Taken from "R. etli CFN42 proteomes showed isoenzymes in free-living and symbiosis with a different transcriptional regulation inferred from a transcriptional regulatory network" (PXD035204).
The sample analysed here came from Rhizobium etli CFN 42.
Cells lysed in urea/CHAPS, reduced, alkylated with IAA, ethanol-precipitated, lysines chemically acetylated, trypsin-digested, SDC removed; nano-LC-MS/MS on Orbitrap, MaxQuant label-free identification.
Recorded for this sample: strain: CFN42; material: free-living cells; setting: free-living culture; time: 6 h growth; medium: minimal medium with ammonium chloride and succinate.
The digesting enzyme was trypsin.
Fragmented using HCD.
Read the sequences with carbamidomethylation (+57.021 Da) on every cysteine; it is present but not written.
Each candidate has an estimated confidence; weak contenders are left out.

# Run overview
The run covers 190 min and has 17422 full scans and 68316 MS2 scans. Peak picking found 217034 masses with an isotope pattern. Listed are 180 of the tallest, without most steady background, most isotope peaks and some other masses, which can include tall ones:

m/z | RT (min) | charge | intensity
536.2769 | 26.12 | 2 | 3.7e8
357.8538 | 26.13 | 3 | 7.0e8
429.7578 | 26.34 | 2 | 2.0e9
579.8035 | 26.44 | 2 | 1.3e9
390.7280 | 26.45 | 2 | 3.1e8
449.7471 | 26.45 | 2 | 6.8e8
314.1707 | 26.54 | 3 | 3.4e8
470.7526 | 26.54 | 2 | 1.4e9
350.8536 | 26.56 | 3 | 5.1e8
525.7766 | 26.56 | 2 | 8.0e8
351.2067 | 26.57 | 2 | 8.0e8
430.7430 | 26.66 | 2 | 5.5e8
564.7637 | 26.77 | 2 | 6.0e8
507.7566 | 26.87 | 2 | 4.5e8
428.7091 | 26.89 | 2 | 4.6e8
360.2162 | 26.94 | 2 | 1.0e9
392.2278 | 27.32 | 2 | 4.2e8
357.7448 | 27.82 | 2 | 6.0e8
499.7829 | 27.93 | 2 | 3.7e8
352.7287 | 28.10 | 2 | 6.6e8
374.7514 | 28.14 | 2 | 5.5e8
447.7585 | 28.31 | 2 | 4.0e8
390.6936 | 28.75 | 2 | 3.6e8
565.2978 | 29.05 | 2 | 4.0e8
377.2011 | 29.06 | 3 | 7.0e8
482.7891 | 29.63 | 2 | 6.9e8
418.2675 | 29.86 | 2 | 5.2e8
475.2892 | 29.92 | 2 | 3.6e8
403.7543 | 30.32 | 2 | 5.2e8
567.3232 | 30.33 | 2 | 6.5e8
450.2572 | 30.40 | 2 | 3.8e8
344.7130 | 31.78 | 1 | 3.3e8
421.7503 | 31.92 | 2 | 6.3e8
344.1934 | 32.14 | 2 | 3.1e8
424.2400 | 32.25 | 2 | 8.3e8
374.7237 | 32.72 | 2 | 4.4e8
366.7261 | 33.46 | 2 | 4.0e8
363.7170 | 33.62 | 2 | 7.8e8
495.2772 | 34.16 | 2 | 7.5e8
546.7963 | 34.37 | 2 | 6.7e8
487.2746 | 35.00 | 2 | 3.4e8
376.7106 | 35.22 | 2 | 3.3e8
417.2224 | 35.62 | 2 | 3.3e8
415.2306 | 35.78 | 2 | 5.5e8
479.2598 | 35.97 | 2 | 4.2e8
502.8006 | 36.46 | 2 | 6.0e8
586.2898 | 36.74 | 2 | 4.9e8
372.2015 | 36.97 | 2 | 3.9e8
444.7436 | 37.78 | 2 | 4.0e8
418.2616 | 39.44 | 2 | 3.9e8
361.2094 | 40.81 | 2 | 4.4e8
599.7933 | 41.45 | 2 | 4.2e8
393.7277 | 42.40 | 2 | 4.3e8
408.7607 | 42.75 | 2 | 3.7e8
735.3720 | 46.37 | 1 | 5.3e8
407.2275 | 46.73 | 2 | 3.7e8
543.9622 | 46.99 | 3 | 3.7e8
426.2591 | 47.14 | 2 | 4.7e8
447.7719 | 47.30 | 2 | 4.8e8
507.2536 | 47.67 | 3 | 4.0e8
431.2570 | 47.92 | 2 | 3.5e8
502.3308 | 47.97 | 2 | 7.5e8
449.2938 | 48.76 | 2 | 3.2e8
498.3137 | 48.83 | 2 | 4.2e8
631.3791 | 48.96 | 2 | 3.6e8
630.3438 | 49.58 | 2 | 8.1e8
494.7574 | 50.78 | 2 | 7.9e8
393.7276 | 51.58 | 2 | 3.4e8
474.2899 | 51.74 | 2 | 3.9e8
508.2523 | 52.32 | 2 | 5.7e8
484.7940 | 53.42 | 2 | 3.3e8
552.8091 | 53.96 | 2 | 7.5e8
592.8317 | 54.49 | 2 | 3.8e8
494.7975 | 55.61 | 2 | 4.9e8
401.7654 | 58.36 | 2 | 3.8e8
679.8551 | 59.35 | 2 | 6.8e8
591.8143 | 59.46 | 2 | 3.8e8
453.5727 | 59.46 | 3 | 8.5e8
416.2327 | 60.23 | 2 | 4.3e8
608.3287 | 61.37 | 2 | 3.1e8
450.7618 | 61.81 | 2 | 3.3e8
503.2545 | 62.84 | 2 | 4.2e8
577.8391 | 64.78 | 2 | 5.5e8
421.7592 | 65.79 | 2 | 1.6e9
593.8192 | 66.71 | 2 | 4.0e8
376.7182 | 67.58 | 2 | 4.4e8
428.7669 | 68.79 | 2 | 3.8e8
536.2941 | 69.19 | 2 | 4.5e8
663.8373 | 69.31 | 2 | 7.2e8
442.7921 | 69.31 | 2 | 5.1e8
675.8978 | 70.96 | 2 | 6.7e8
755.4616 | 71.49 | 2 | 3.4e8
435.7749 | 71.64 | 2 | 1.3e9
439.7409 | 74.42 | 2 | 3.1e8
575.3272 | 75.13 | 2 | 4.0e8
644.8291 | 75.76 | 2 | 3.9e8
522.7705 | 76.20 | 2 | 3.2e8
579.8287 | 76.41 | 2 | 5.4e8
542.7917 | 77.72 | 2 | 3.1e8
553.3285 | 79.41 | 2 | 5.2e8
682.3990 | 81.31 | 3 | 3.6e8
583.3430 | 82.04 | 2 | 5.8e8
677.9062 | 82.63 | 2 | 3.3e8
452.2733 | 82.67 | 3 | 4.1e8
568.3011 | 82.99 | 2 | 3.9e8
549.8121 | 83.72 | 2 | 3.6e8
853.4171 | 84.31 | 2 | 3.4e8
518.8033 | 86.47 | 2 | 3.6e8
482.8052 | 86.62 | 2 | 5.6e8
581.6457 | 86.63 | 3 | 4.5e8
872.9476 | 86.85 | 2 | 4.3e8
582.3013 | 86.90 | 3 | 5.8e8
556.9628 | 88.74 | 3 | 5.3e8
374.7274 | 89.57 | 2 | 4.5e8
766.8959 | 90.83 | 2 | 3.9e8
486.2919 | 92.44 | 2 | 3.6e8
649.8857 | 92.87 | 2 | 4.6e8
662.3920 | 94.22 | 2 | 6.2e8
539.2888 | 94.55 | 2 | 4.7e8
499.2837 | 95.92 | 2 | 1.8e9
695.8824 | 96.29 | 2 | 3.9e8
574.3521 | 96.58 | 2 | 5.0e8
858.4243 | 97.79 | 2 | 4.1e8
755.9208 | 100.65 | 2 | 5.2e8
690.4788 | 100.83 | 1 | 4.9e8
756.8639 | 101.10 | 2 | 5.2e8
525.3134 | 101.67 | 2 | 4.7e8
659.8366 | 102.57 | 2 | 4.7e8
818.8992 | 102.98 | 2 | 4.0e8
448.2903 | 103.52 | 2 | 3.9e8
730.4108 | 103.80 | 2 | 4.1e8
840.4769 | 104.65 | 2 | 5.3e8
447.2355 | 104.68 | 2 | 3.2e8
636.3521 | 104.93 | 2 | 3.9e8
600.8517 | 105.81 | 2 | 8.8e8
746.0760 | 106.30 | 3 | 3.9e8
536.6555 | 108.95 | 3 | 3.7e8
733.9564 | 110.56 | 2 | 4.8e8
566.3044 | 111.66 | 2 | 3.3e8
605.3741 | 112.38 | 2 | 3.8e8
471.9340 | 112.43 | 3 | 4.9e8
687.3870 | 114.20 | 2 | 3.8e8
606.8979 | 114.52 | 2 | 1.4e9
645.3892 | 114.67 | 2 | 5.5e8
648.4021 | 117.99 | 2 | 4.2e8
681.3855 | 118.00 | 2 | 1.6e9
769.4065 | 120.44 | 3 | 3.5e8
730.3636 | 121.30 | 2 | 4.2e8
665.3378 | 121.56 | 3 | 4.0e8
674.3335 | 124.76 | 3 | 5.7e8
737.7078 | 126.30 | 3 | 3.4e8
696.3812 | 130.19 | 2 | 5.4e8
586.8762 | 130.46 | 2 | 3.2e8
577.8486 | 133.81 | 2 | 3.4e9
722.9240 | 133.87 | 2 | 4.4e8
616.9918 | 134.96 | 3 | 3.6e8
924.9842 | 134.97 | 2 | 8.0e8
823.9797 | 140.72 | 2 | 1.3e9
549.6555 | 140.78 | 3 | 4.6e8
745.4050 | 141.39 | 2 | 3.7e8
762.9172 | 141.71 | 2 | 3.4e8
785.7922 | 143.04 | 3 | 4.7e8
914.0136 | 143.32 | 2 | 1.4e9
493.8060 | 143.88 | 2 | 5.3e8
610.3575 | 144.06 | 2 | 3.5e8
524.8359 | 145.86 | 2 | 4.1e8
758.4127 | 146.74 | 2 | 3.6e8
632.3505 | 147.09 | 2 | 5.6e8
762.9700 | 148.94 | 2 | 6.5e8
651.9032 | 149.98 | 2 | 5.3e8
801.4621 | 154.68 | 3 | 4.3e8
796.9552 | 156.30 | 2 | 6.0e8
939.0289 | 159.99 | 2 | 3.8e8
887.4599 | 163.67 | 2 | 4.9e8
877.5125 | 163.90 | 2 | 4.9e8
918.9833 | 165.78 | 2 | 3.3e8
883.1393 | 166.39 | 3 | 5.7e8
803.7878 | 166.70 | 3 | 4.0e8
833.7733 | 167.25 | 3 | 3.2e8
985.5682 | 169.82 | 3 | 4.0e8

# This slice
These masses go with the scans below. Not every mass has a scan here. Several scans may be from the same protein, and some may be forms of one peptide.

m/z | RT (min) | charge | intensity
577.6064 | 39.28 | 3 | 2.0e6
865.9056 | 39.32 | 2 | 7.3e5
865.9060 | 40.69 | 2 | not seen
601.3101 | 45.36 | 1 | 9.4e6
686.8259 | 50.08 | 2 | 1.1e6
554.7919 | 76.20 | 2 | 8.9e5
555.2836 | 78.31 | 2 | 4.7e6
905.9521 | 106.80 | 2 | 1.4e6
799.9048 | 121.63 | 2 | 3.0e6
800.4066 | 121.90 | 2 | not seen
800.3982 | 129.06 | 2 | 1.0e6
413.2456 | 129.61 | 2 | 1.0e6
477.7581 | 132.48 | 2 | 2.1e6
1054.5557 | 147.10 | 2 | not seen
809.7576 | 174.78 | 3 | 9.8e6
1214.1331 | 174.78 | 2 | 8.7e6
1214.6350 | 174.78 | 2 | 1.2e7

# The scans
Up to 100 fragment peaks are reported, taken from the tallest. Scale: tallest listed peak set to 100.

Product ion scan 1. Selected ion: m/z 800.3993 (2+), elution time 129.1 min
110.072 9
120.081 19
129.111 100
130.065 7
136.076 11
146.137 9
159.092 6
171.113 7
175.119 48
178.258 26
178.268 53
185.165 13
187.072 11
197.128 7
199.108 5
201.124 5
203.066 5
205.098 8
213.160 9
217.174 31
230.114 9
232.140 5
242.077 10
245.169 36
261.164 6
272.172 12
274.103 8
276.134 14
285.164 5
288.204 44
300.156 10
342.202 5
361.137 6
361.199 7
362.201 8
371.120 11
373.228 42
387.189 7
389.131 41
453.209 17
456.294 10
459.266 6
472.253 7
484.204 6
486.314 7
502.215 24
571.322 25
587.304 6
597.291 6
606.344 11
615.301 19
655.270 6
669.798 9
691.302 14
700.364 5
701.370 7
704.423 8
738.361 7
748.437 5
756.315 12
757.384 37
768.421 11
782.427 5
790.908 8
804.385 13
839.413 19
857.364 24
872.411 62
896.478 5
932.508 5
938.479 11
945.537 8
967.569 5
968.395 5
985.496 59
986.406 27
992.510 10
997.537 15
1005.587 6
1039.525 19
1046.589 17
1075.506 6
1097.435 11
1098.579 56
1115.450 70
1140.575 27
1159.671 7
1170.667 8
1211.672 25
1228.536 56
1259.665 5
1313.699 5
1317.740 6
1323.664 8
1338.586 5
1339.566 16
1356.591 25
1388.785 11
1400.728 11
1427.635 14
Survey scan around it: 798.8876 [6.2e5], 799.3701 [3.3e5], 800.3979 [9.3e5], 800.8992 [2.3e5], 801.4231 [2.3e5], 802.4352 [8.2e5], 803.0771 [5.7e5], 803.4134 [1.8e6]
Labelled peaks:
y8: 872.411
y9: 985.496
y10: 1098.579
y1: 175.119
y2: 288.204
b4: 389.131
y7: 757.384
y5: 571.322
y11: 1211.672
b5: 502.215
b6: 615.301
b4-H2O: 371.120
b3-H2O: 242.077
int(GEI): 300.156
int(SGE): 274.103
int(SGEI): 387.189
b6-H2O: 597.291
b5-H2O: 484.204
a4: 361.137
a6: 587.304
int(LIN(+0.98)): 342.202
y6: 700.364
b2: 203.066
Sequences that fit:
#1 DSGEILIN(+0.98)GEPADIR: firm, 99%

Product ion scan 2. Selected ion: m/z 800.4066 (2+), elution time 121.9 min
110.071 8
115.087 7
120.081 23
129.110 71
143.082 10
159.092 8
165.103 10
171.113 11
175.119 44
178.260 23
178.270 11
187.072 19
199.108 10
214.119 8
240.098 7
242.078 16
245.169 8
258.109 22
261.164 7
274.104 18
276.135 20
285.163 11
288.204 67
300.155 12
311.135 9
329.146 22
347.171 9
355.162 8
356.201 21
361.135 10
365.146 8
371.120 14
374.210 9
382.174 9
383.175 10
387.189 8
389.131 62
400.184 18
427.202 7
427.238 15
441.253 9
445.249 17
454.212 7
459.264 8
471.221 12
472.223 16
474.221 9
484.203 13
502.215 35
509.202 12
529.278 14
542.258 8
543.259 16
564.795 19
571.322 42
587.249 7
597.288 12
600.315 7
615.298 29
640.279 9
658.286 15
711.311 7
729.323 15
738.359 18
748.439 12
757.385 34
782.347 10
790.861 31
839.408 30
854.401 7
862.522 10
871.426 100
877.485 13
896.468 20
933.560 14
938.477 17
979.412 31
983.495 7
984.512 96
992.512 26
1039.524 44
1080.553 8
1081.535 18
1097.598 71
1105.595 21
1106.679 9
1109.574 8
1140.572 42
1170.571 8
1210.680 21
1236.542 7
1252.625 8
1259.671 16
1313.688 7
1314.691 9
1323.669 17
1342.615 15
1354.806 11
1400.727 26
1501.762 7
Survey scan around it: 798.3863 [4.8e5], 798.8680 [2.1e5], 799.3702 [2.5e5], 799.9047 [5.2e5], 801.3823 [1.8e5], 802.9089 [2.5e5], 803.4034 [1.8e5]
Labelled peaks:
y8: 871.426
y9: 984.512
y10: 1097.598
y2: 288.204
b4: 389.131
y1: 175.119
y5: 571.322
b5: 502.215
y7: 757.385
b6: 615.298
y11: 1210.680
int(SGE): 274.104
b3-H2O: 242.078
b4-H2O: 371.120
b5-H2O: 484.203
int(GEI): 300.155
b6-H2O: 597.288
a4: 361.135
a5: 474.221
int(SGEI): 387.189
int(GEPA): 355.162
y8-NH3: 854.401
Sequences that fit:
#1 DSGEILINGEPADIR as its M+1 isotope: firm, 99%

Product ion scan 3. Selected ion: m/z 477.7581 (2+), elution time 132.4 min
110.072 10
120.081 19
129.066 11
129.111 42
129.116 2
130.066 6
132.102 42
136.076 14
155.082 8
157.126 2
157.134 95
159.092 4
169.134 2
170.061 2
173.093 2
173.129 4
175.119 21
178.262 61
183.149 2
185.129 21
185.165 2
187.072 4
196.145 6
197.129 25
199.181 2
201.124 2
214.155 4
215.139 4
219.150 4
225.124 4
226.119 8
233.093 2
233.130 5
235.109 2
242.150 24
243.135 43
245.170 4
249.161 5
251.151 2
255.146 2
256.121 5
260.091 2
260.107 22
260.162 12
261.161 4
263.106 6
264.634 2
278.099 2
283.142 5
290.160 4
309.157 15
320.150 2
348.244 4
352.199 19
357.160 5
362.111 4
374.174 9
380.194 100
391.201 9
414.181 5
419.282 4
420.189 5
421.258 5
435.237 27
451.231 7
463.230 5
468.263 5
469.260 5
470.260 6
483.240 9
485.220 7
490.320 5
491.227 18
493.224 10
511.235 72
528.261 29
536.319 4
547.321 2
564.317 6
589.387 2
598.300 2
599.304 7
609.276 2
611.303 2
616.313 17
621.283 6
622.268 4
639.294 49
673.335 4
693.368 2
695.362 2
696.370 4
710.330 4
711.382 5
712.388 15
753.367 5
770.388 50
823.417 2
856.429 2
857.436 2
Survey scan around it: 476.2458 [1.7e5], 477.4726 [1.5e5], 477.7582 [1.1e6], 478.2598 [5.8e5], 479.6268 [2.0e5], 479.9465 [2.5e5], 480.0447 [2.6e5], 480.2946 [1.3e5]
Labelled peaks:
int(PGPGA): 380.194
a2: 157.134
int(PGPGAM): 511.235
y8: 770.388
y2-NH3: 243.135
y1: 132.102
y2-H2O: 242.150
int(GAM): 260.107
b2: 185.129
y6: 616.313
int(PGPG): 309.157
y2: 260.162
y3-NH3: 374.174
y3: 391.201
int(PGA): 226.119
int(PGAMQ): 485.220
b7: 564.317
y8-NH3: 753.367
int(PGAM): 357.160
int(GPGA): 283.142
y7: 673.335
a7: 536.319
b8: 695.362
b9: 823.417
Sequences that fit:
#1 AIPGPGAMQI: good, 85%

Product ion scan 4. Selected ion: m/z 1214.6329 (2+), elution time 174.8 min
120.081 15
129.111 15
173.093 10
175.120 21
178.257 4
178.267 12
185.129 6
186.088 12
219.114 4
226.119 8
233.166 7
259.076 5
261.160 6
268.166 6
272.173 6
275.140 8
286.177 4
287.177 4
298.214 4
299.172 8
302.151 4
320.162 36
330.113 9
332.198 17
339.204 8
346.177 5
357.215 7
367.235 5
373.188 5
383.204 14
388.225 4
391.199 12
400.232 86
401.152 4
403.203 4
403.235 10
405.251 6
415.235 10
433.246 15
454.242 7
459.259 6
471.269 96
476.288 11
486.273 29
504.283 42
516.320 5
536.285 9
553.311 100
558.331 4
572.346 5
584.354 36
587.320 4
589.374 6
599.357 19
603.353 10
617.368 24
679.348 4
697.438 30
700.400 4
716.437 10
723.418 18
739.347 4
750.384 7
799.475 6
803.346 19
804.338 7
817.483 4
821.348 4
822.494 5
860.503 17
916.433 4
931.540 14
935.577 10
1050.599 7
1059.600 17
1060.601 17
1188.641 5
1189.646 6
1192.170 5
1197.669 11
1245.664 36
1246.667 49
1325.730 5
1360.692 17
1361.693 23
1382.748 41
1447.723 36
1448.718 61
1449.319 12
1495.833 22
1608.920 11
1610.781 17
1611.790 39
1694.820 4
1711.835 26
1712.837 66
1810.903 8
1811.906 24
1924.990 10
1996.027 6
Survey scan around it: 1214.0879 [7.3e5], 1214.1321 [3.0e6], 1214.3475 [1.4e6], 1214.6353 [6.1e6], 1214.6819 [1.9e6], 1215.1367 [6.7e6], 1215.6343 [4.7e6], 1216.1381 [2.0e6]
Labelled peaks:
y4: 471.269
y3: 400.232
b16-H2O: 1712.837
y13 13C: 1448.718
y11 13C: 1246.667
b5: 504.283
y14 13C: 1611.790
b3: 320.162
y13: 1447.723
y5: 584.354
y11: 1245.664
y6: 697.438
b5-H2O: 486.273
y15: 1711.835
b6: 617.368
y16 13C: 1811.906
y12 13C: 1361.693
y1: 175.120
b6-H2O: 599.357
y9 13C: 1060.601
int(AFI): 332.198
y12: 1360.692
y7: 860.503
y9: 1059.600
y14: 1610.781
immonium F: 120.081
b4: 433.246
y3-NH3: 383.204
y8: 931.540
a5: 476.288
int(AFIA): 403.235
b4-H2O: 415.235
b2: 173.093
b7: 716.437
int(PQ): 226.119
y16: 1810.903
int(FI-CO): 233.166
y4-NH3: 454.242
b8-H2O: 799.475
int(FI): 261.160
a4: 405.251
y10 13C: 1189.646
int(IA): 185.129
a6: 589.374
y10: 1188.641
int(AF): 219.114
b8: 817.483
b3-H2O: 302.151
int(IAL): 298.214
y15-NH3: 1694.820
Sequences that fit:
#1 TAFIALVTYSDGEQAYIIAPQR as its M+1 isotope: firm, 99%

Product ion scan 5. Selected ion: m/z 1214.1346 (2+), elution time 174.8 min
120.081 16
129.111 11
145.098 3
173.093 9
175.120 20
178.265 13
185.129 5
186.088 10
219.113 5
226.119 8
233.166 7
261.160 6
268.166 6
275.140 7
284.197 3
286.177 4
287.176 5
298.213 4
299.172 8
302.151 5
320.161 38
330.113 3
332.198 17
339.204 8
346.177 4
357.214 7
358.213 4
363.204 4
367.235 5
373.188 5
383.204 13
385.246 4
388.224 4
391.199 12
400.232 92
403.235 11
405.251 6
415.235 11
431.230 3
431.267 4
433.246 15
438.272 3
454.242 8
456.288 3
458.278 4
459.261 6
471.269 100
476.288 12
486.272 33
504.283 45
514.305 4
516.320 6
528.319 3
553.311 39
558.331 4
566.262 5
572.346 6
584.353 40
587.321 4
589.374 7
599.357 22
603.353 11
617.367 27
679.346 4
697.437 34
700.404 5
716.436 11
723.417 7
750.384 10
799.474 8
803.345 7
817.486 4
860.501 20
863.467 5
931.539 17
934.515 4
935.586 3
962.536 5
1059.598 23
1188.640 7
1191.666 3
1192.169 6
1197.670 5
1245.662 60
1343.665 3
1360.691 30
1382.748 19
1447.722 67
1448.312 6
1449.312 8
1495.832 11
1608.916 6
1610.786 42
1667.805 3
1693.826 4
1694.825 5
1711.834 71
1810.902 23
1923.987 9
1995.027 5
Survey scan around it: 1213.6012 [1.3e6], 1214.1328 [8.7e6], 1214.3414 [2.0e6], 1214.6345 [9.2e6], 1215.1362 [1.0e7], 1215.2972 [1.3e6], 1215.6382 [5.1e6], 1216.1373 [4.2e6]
Labelled peaks:
y4: 471.269
y3: 400.232
y15: 1711.834
y13: 1447.722
y11: 1245.662
b5: 504.283
y14: 1610.786
y5: 584.353
b3: 320.161
y6: 697.437
b5-H2O: 486.272
y12: 1360.691
b6: 617.367
y16: 1810.902
y9: 1059.598
b6-H2O: 599.357
y1: 175.120
y7: 860.501
int(AFI): 332.198
y8: 931.539
immonium F: 120.081
b4: 433.246
y3-NH3: 383.204
a5: 476.288
int(AFIA): 403.235
b7: 716.436
b4-H2O: 415.235
b2: 173.093
y17: 1923.987
int(PQ): 226.119
y4-NH3: 454.242
b8-H2O: 799.474
y10: 1188.640
int(FI-CO): 233.166
a6: 589.374
a4: 405.251
int(FI): 261.160
int(IA): 185.129
y15-H2O 13C: 1694.825
b9-H2O: 962.536
y18: 1995.027
b3-H2O: 302.151
int(AF): 219.113
int(IAL): 298.213
y15-H2O: 1693.826
b8: 817.486
int(ALVT): 385.246
a2: 145.098
int(ALV): 284.197
y12-NH3: 1343.665
Sequences that fit:
#1 TAFIALVTYSDGEQAYIIAPQR: firm, 99%

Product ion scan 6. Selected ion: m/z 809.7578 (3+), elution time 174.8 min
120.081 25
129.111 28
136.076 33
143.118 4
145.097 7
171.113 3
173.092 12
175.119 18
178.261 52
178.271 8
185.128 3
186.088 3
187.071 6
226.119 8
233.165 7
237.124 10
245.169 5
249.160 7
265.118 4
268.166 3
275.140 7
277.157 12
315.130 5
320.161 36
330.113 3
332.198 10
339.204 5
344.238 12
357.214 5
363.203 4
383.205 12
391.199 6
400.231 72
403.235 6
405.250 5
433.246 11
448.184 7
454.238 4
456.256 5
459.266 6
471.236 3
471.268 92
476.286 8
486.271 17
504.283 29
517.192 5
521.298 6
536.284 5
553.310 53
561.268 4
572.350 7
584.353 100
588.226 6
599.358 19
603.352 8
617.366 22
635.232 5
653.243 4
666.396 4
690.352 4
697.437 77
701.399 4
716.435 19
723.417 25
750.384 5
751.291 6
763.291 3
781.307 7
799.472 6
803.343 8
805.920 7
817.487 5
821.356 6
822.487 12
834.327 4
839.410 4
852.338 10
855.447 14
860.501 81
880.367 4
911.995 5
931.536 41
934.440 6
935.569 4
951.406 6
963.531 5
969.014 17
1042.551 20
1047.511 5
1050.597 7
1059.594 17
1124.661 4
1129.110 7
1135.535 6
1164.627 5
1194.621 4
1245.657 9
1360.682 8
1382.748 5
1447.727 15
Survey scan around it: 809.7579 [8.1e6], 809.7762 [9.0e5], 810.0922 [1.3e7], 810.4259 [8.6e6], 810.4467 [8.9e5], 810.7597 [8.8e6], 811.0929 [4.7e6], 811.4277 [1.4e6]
The same neutral mass as scan 5, at another charge and at about the same time. Recurring here: scan 5's y5, y6, y7, y8, y9, y11, y12 and y13.
Labelled peaks:
y5: 584.353
y4: 471.268
y7: 860.501
y6: 697.437
y3: 400.231
y8: 931.536
b3: 320.161
immonium Y: 136.076
b5: 504.283
immonium F: 120.081
b6: 617.366
b6-H2O: 599.358
b7: 716.435
y1: 175.119
b5-H2O: 486.271
y9: 1059.594
y13: 1447.727
y3-NH3: 383.205
b2: 173.092
int(YI): 277.157
b4: 433.246
int(TY-CO): 237.124
int(AFI): 332.198
y11: 1245.657
a5: 476.286
y12: 1360.682
int(PQ): 226.119
int(YI-CO): 249.160
a2: 145.097
int(GE): 187.071
int(AFIA): 403.235
b8-H2O: 799.472
b8: 817.487
a4: 405.250
int(GEQ): 315.130
y4-NH3: 454.238
int(TY): 265.118
int(IA): 185.128
Sequences that fit:
#1 TAFIALVTYSDGEQAYIIAPQR: firm, 99%

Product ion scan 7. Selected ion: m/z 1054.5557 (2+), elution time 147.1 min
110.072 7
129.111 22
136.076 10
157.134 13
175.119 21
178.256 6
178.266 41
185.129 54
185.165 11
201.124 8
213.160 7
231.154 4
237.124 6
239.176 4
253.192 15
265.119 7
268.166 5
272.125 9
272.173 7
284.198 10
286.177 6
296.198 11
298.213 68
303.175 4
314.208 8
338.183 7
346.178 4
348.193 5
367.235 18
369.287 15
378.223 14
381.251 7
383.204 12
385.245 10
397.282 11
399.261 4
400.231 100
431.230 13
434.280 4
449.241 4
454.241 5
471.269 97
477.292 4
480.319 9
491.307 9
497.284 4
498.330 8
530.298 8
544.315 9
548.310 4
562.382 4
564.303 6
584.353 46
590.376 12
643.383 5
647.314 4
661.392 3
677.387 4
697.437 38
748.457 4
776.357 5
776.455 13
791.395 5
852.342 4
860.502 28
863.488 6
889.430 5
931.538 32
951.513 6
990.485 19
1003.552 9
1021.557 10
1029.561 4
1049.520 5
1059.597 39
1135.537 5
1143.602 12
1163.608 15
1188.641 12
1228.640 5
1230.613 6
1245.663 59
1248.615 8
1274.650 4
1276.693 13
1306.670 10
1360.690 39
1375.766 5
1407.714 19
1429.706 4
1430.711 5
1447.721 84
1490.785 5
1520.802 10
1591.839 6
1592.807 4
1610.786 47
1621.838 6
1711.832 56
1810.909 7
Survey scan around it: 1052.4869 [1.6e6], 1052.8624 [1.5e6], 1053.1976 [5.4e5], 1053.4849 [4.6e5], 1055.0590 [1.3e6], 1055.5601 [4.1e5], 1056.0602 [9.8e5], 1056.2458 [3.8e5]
Against scan 6, the neutral mass is about 319.15 Da lighter. Recurring here: scan 6's y5, y6, y7, y8, y9, y11, y12 and y13. Moved by the same mass: that scan's b5 to 185.129 (b2 here), b6 to 298.213 (b3 here), b7 to 397.282 (b4 here), b8 to 498.330 (b5 here).
Labelled peaks:
y3: 400.231
y4: 471.269
y13: 1447.721
b3: 298.213
y11: 1245.663
y15: 1711.832
b2: 185.129
y14: 1610.786
y5: 584.353
y9: 1059.597
y12: 1360.690
y6: 697.437
y8: 931.538
y7: 860.502
y1: 175.119
a4: 369.287
a2: 157.134
y10: 1188.641
y3-NH3: 383.204
int(LVT-H2O): 296.198
b4: 397.282
int(LV-CO): 185.165
int(ALVT): 385.245
int(ALV): 284.198
immonium Y: 136.076
b5-H2O: 480.319
int(LVT): 314.208
y9++: 530.298
b12: 1248.615
int(VT): 201.124
b5: 498.330
int(LV): 213.160
int(TY): 265.119
y16: 1810.909
int(TY-CO): 237.124
b12-H2O: 1230.613
y11-NH3: 1228.640
y4-NH3: 454.241
y13-H2O 13C: 1430.711
b6-H2O: 643.383
b10: 1049.520
int(AYI): 348.193
y13-H2O: 1429.706
y2: 303.175
b6: 661.392
Sequences that fit:
#1 IALVTYSDGEQAYIIAPQR: firm, 99%

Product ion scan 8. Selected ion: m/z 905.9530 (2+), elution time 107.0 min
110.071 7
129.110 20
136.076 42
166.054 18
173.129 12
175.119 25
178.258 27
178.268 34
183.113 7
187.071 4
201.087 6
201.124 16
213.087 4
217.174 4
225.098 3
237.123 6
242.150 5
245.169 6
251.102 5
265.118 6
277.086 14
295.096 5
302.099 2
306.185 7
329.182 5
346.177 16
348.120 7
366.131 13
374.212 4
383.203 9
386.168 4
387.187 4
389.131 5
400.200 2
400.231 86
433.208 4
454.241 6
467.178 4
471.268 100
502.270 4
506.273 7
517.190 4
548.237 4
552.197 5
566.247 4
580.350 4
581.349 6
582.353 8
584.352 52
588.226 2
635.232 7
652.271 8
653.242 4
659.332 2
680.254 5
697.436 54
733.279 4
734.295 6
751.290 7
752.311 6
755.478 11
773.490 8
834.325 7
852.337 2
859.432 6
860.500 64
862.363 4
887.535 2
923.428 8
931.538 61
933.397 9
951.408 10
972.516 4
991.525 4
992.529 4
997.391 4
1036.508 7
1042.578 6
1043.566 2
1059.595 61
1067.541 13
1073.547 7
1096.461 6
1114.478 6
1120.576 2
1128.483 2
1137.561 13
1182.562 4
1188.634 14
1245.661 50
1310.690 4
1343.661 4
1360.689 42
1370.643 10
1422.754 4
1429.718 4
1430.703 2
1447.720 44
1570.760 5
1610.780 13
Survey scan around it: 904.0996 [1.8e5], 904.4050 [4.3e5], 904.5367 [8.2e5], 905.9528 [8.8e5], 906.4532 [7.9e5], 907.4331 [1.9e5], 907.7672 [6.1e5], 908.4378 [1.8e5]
Relative to scan 7, the neutral mass is about 297.21 Da lighter. Shared peaks include that scan's y7, y8, y9, y10, y11, y12, y13 and y14. Shifted by that mass: that scan's b5 to 201.124 (b2 here), b10 to 752.311 (b7 here), b12 to 951.408 (b9 here).
Labelled peaks:
y4: 471.268
y3: 400.231
y7: 860.500
y9: 1059.595
y8: 931.538
y6: 697.436
y5: 584.352
y11: 1245.661
y13: 1447.720
immonium Y: 136.076
y12: 1360.689
y1: 175.119
b2: 201.124
b3-H2O: 346.177
y10: 1188.634
y14: 1610.780
int(YSD): 366.131
a2: 173.129
b9: 951.408
y3-NH3: 383.203
b9-H2O: 933.397
b2-H2O: 183.113
int(YSD-H2O): 348.120
int(TY): 265.118
int(TY-CO): 237.123
y4-NH3: 454.241
b10-H2O: 1096.461
b7-H2O: 734.295
b7: 752.311
b10: 1114.478
y9-NH3: 1042.578
int(SDGE): 389.131
int(YS): 251.102
y13-H2O: 1429.718
int(GE): 187.071
int(TYSD): 467.178
b5: 566.247
b5-H2O: 548.237
int(GEQA): 386.168
b8-H2O: 862.363
b4-H2O: 433.208
y12-NH3: 1343.661
y13-NH3: 1430.703
int(DGE): 302.099
Sequences that fit:
#1 VTYSDGEQAYIIAPQR: firm, 99%

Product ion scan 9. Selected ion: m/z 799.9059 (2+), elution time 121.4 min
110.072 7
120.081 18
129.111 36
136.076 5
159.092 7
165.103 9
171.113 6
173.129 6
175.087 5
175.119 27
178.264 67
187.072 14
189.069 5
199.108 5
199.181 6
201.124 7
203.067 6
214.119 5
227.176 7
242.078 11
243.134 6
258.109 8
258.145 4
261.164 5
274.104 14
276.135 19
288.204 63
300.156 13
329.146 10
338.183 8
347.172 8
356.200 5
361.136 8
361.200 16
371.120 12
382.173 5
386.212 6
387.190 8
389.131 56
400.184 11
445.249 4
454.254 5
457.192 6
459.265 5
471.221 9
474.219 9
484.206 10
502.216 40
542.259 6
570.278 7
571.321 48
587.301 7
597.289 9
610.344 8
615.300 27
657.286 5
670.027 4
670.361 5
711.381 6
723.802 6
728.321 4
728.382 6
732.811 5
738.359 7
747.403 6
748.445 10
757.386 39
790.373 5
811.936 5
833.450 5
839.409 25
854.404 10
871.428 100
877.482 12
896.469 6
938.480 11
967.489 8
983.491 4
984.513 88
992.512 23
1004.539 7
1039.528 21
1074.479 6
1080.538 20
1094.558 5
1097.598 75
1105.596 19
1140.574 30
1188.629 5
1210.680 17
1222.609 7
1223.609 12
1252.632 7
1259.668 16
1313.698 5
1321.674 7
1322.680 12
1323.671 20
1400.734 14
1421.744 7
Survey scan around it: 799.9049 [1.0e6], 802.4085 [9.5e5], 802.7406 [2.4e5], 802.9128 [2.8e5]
Compared with scan 1, the neutral mass is about 0.99 Da lighter. The peaks in common include that scan's b2, b4, b5, b6, y1, y2, y5 and y7. Shifted by that mass: that scan's y8 to 871.428, y9 to 984.513, y10 to 1097.598, y11 to 1210.680.
Labelled peaks:
y8: 871.428
y9: 984.513
y10: 1097.598
y2: 288.204
b4: 389.131
y5: 571.321
b5: 502.216
y7: 757.386
b6: 615.300
y1: 175.119
y11: 1210.680
int(SGE): 274.104
int(GE): 187.072
int(GEI): 300.156
b4-H2O: 371.120
b3-H2O: 242.078
y8-NH3: 854.404
b5-H2O: 484.206
a5: 474.219
b6-H2O: 597.289
a4: 361.136
y9-NH3: 967.489
int(SGEI): 387.190
int(IL): 227.176
a6: 587.301
b7: 728.382
b2: 203.067
int(IL-CO): 199.181
int(EI): 243.134
y12++: 670.361
Sequences that fit:
#1 DSGEILINGEPADIR: firm, 99%

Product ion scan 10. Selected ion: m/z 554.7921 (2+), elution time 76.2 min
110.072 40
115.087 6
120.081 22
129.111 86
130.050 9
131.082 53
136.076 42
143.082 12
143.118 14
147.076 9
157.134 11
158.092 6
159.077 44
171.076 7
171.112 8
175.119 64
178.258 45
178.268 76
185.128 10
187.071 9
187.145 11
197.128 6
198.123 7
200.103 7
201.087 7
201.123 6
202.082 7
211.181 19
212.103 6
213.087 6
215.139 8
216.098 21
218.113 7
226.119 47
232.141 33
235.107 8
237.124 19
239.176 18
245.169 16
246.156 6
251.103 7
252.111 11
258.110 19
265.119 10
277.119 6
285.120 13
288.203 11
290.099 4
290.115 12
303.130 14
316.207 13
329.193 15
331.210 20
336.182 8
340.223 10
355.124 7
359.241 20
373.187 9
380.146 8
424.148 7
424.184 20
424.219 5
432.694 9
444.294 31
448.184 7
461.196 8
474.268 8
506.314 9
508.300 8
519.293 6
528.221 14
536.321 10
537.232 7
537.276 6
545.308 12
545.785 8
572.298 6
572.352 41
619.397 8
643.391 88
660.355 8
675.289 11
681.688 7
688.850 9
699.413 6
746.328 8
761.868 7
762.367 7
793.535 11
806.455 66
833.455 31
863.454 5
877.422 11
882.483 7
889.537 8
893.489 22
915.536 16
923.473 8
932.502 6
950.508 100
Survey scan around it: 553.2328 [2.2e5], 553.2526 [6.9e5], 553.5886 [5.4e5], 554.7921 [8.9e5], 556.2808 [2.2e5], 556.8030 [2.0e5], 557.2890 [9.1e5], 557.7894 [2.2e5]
Labelled peaks:
y9: 950.508
y6: 643.391
y7: 806.455
y1: 175.119
a2: 131.082
b2: 159.077
immonium Y: 136.076
y5: 572.352
y2: 232.141
y4: 444.294
y8: 893.489
b3: 216.098
y3: 331.210
b4: 303.130
b4-H2O: 285.120
prec-H2O++: 545.785
b6: 537.232
b5-H2O: 448.184
y1-NH3: 158.092
y9-H2O: 932.502
Sequences that fit:
#1 SAGSYAQLVGR: firm, 99%

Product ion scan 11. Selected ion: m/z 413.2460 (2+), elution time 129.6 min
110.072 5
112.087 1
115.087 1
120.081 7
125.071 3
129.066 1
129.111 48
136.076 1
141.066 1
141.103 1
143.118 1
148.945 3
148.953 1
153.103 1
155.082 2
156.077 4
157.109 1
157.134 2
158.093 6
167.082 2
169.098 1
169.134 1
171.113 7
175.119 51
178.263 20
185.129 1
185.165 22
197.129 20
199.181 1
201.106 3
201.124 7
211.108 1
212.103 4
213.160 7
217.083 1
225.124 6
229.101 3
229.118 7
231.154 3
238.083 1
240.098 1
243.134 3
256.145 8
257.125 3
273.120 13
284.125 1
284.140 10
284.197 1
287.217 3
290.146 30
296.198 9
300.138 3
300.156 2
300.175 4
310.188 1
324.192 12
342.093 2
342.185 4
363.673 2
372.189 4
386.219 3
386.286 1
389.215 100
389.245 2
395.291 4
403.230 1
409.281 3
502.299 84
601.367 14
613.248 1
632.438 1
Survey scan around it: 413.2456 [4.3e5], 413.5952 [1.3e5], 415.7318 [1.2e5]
Labelled peaks:
y3: 389.215
y4: 502.299
y1: 175.119
y2: 290.146
int(LV-CO): 185.165
a2: 197.129
y5: 601.367
y2-NH3: 273.120
b3: 324.192
a3: 296.198
int(LV): 213.160
y1-NH3: 158.093
b2: 225.124
y3-NH3: 372.189
y1-H2O: 157.109
immonium R-NH3: 112.087
Sequences that fit:
#1 (-17.03)-QLVIVDR: good, 85%

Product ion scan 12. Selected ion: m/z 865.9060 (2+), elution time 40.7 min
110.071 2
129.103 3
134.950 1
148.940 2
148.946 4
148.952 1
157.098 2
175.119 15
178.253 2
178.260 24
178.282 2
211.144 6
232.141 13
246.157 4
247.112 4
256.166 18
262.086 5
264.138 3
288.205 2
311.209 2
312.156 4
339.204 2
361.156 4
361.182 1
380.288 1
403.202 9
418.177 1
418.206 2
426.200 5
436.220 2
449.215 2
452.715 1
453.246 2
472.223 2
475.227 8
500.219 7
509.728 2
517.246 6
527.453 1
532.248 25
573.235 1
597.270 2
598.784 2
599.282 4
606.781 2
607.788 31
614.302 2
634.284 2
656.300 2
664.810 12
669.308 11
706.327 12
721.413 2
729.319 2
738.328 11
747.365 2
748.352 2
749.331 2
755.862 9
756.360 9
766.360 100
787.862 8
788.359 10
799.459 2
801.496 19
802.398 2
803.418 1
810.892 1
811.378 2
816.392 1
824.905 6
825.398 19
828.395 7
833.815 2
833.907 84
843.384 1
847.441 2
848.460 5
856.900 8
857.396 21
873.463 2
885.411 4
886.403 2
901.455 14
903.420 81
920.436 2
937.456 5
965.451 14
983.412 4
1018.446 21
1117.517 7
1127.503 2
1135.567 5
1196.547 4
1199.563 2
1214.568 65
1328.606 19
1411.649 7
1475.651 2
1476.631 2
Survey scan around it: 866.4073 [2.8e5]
Labelled peaks:
y8: 766.360
prec-CH4SO++: 833.907
y9: 903.420
y12: 1214.568
y12++: 607.788
y6: 532.248
y10: 1018.446
prec-NH3++: 857.396
y13: 1328.606
b3: 256.166
y1: 175.119
b9: 965.451
b9-CH4SO: 901.455
y2: 232.141
y13++: 664.810
y14-CH4SO++: 706.327
y7: 669.308
y14++: 738.328
y15++ 13C: 788.359
b4: 403.202
y15-CH4SO++ 13C: 756.360
y15-CH4SO++: 755.862
y5: 475.227
prec-H2O++: 856.900
y15++: 787.862
y14-CH4SO: 1411.649
y11: 1117.517
b5-NH3: 500.219
b8: 828.395
b5: 517.246
int(NPVD): 426.200
int(M(+15.99)N): 262.086
b11-CH4SO: 1135.567
a9: 937.456
y9-H2O: 885.411
int(PVD): 312.156
int(VM(+15.99)): 247.112
int(VM(+15.99)N): 361.156
a2: 129.103
y4: 418.206
int(PVDH): 449.215
b11: 1199.563
b5-CH4SO: 453.246
y14: 1475.651
y12-H2O++: 598.784
immonium H: 110.071
y13-NH3++: 656.300
b4-CH4SO: 339.204
b6: 614.302
y10++: 509.728
b2: 157.098
y8-H2O: 748.352
b6-NH3: 597.270
y8-NH3: 749.331
y14-H2O++: 729.319
y3: 361.182
Sequences that fit:
#1 GVVM(+15.99)NPVDHPHGGGEGR: firm, 99%

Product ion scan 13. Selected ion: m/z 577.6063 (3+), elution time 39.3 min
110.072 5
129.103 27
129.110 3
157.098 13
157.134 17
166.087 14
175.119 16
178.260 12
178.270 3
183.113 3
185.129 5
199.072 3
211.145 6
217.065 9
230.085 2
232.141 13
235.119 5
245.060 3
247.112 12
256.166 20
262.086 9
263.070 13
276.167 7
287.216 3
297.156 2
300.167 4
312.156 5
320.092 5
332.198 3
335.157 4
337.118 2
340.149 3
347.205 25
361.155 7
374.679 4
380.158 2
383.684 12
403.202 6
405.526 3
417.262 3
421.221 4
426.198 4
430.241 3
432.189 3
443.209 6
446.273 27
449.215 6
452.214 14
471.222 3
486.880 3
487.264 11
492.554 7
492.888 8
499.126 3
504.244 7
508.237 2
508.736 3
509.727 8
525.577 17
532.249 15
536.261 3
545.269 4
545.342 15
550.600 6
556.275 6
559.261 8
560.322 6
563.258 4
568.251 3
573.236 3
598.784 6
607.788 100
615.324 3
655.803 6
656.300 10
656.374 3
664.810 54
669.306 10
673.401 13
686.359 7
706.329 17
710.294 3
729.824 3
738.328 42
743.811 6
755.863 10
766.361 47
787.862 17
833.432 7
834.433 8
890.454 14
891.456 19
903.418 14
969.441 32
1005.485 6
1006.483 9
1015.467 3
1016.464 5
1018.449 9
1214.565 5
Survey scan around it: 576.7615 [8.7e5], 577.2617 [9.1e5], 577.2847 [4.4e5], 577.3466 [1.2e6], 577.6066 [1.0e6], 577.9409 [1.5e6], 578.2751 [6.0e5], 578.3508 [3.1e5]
Same neutral mass as scan 12, in a different charge state. The peaks in common include that scan's y9, y10, y10++, y12, y12++, y13++, y14++ and y15++.
Labelled peaks:
y12++: 607.788
y13++: 664.810
y8: 766.361
y14++: 738.328
a2: 129.103
b3: 256.166
y15++: 787.862
y15+++: 525.577
y14-CH4SO++: 706.329
y1: 175.119
y6: 532.249
y9: 903.418
y9++: 452.214
b2: 157.098
y2: 232.141
int(VM(+15.99)): 247.112
y8++: 383.684
y13-NH3++: 656.300
y15-CH4SO++: 755.863
y7: 669.306
y10: 1018.449
int(M(+15.99)N): 262.086
y10++: 509.727
y14+++ 13C: 492.888
y11++: 559.261
y14+++: 492.554
int(VM(+15.99)N): 361.155
prec-CH4SO+++: 556.275
b4: 403.202
y9-H2O++: 443.209
y13-H2O++: 655.803
y12-H2O++: 598.784
int(PVDH): 449.215
int(HP): 235.119
y12: 1214.565
immonium H: 110.072
int(PVD): 312.156
int(NPVD): 426.198
y8-H2O++: 374.679
y7++: 335.157
Sequences that fit:
#1 GVVM(+15.99)NPVDHPHGGGEGR: firm, 99%
Looks chimeric with: M(+15.99)DGCQVVATR, charge 2, m/z 576.76; its peaks: b2 263.070, y2 276.167, b3 320.092, y3 347.205, y4 446.273, y5 545.342, y6 673.401, y7 833.432, y8 890.454, y9 1005.485

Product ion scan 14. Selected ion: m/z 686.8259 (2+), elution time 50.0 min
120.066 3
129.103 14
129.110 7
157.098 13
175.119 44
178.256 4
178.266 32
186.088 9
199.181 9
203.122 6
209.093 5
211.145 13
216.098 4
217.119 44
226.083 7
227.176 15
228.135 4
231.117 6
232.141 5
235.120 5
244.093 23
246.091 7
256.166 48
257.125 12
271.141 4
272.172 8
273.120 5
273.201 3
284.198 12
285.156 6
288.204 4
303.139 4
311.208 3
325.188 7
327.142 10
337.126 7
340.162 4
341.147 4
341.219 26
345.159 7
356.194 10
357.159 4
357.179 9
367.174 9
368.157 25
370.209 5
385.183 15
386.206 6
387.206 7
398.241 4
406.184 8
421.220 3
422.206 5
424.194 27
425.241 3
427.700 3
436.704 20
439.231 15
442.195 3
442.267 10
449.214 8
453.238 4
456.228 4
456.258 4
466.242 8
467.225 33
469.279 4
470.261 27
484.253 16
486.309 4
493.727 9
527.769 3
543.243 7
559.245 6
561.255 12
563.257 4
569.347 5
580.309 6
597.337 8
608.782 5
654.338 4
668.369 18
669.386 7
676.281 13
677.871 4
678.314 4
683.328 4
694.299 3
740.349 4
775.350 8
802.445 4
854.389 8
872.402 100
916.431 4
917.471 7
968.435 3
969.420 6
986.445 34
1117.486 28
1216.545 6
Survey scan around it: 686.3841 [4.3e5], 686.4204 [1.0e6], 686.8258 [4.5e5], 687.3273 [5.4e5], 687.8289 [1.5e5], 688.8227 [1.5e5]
Relative to scan 13, this peptide measures about 358.16 Da lighter. Recurring here: that scan's b2 and b3. Moved by the same mass, divided by the ion's charge: that scan's y14++ to 559.245 (y11++ here), y15++ to 608.782 (y12++ here).
Labelled peaks:
y9: 872.402
b3: 256.166
y10: 986.445
y11: 1117.486
y5: 424.194
y9++: 436.704
a2: 129.103
b2: 157.098
y7: 676.281
y6: 561.255
y4: 327.142
y10++: 493.727
int(PVDH): 449.214
y9-H2O: 854.389
y8: 775.350
int(VMN): 345.159
b4: 387.206
y12: 1216.545
y10-NH3: 969.420
y11++: 559.245
y12++: 608.782
int(PVDHPH): 683.328
prec-NH3++: 678.314
y9-H2O++: 427.700
y10-H2O: 968.435
Sequences that fit:
#1 GVVMNPVDHPHGGG: firm, 99%

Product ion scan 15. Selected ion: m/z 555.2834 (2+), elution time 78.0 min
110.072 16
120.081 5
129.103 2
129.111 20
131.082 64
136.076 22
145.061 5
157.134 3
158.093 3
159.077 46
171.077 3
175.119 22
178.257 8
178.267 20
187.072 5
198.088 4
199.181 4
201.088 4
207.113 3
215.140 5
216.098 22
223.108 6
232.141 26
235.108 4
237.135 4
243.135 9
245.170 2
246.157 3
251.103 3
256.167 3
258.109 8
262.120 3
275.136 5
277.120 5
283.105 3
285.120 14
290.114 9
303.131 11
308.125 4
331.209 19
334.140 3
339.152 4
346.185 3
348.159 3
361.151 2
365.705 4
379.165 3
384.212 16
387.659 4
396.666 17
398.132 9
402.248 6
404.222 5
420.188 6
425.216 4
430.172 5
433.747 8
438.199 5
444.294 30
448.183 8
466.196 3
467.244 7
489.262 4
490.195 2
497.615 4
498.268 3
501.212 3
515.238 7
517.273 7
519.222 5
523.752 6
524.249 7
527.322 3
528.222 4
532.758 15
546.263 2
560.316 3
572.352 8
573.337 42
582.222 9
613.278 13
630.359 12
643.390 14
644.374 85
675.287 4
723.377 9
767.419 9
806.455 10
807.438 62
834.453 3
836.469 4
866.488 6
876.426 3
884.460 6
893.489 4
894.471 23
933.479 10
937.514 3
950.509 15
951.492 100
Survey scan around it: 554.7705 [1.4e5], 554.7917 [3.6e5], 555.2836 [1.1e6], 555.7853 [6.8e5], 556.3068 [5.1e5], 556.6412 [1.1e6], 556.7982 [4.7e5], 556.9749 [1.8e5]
Against scan 10, the neutral mass is about 0.98 Da heavier. The peaks in common include scan 10's b2, b3, b4, y1, y2, y3 and y4. Moved by the same mass: that scan's y5 to 573.337, y6 to 644.374, y7 to 807.438, y8 to 894.471, y9 to 951.492.
Labelled peaks:
y9: 951.492
y6: 644.374
a2: 131.082
y7: 807.438
b2: 159.077
y5: 573.337
y4: 444.294
y2: 232.141
y8: 894.471
immonium Y: 136.076
b3: 216.098
y1: 175.119
y3: 331.209
b4-H2O: 285.120
b4: 303.131
y9-H2O: 933.479
int(GSY-H2O): 290.114
int(Q(+0.98)L): 243.135
b5-H2O: 448.183
y9-H2O++: 467.244
int(SY-CO): 223.108
int(GS): 145.061
int(Q(+0.98)L-CO): 215.140
a5: 438.199
y7++: 404.222
a4: 275.136
b6-H2O: 519.222
b3-H2O: 198.088
int(AQ(+0.98)): 201.088
int(GSY): 308.125
int(YA): 235.108
int(SY): 251.103
b5: 466.196
int(YA-CO): 207.113
y1-NH3: 158.093
int(AGSY): 379.165
Sequences that fit:
#1 SAGSYAQ(+0.98)LVGR: firm, 99%

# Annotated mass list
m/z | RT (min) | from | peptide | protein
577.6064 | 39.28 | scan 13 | GVVM(+15.99)NPVDHPHGGGEGR | rplB
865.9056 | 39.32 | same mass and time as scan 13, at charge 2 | GVVM(+15.99)NPVDHPHGGGEGR | rplB
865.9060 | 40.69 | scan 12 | GVVM(+15.99)NPVDHPHGGGEGR | rplB
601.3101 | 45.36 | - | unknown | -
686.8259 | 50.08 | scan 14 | GVVMNPVDHPHGGG | rplB
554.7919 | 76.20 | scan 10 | SAGSYAQLVGR | rplB
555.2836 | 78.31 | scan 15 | SAGSYAQ(+0.98)LVGR | rplB
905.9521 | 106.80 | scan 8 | VTYSDGEQAYIIAPQR | rplB
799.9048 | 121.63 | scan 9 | DSGEILINGEPADIR | xylG
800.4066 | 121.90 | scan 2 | DSGEILINGEPADIR as its M+1 isotope | xylG
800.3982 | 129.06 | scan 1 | DSGEILIN(+0.98)GEPADIR | xylG
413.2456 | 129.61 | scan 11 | (-17.03)-QLVIVDR | rplB
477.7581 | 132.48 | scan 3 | AIPGPGAMQI | xylG
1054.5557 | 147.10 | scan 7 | IALVTYSDGEQAYIIAPQR | rplB
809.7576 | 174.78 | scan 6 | TAFIALVTYSDGEQAYIIAPQR | rplB
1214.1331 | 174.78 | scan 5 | TAFIALVTYSDGEQAYIIAPQR | rplB
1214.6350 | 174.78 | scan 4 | TAFIALVTYSDGEQAYIIAPQR as its M+1 isotope | rplB

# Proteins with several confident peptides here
- Scans 1, 2, 3 and 9: 2 peptides of Xylose ABC transporter, ATP-binding protein (xylG, Q2K5E6). These scans cover residues 61-75 and 251-260 of its 260 residues.
- Scans 4, 5, 6, 7, 8, 10, 11, 12, 13, 14 and 15: 7 peptides of Large ribosomal subunit protein uL2 (rplB, Q2K9L3). These scans cover residues 15-21, 88-109, 158-168 and 223-239 of its 278 residues.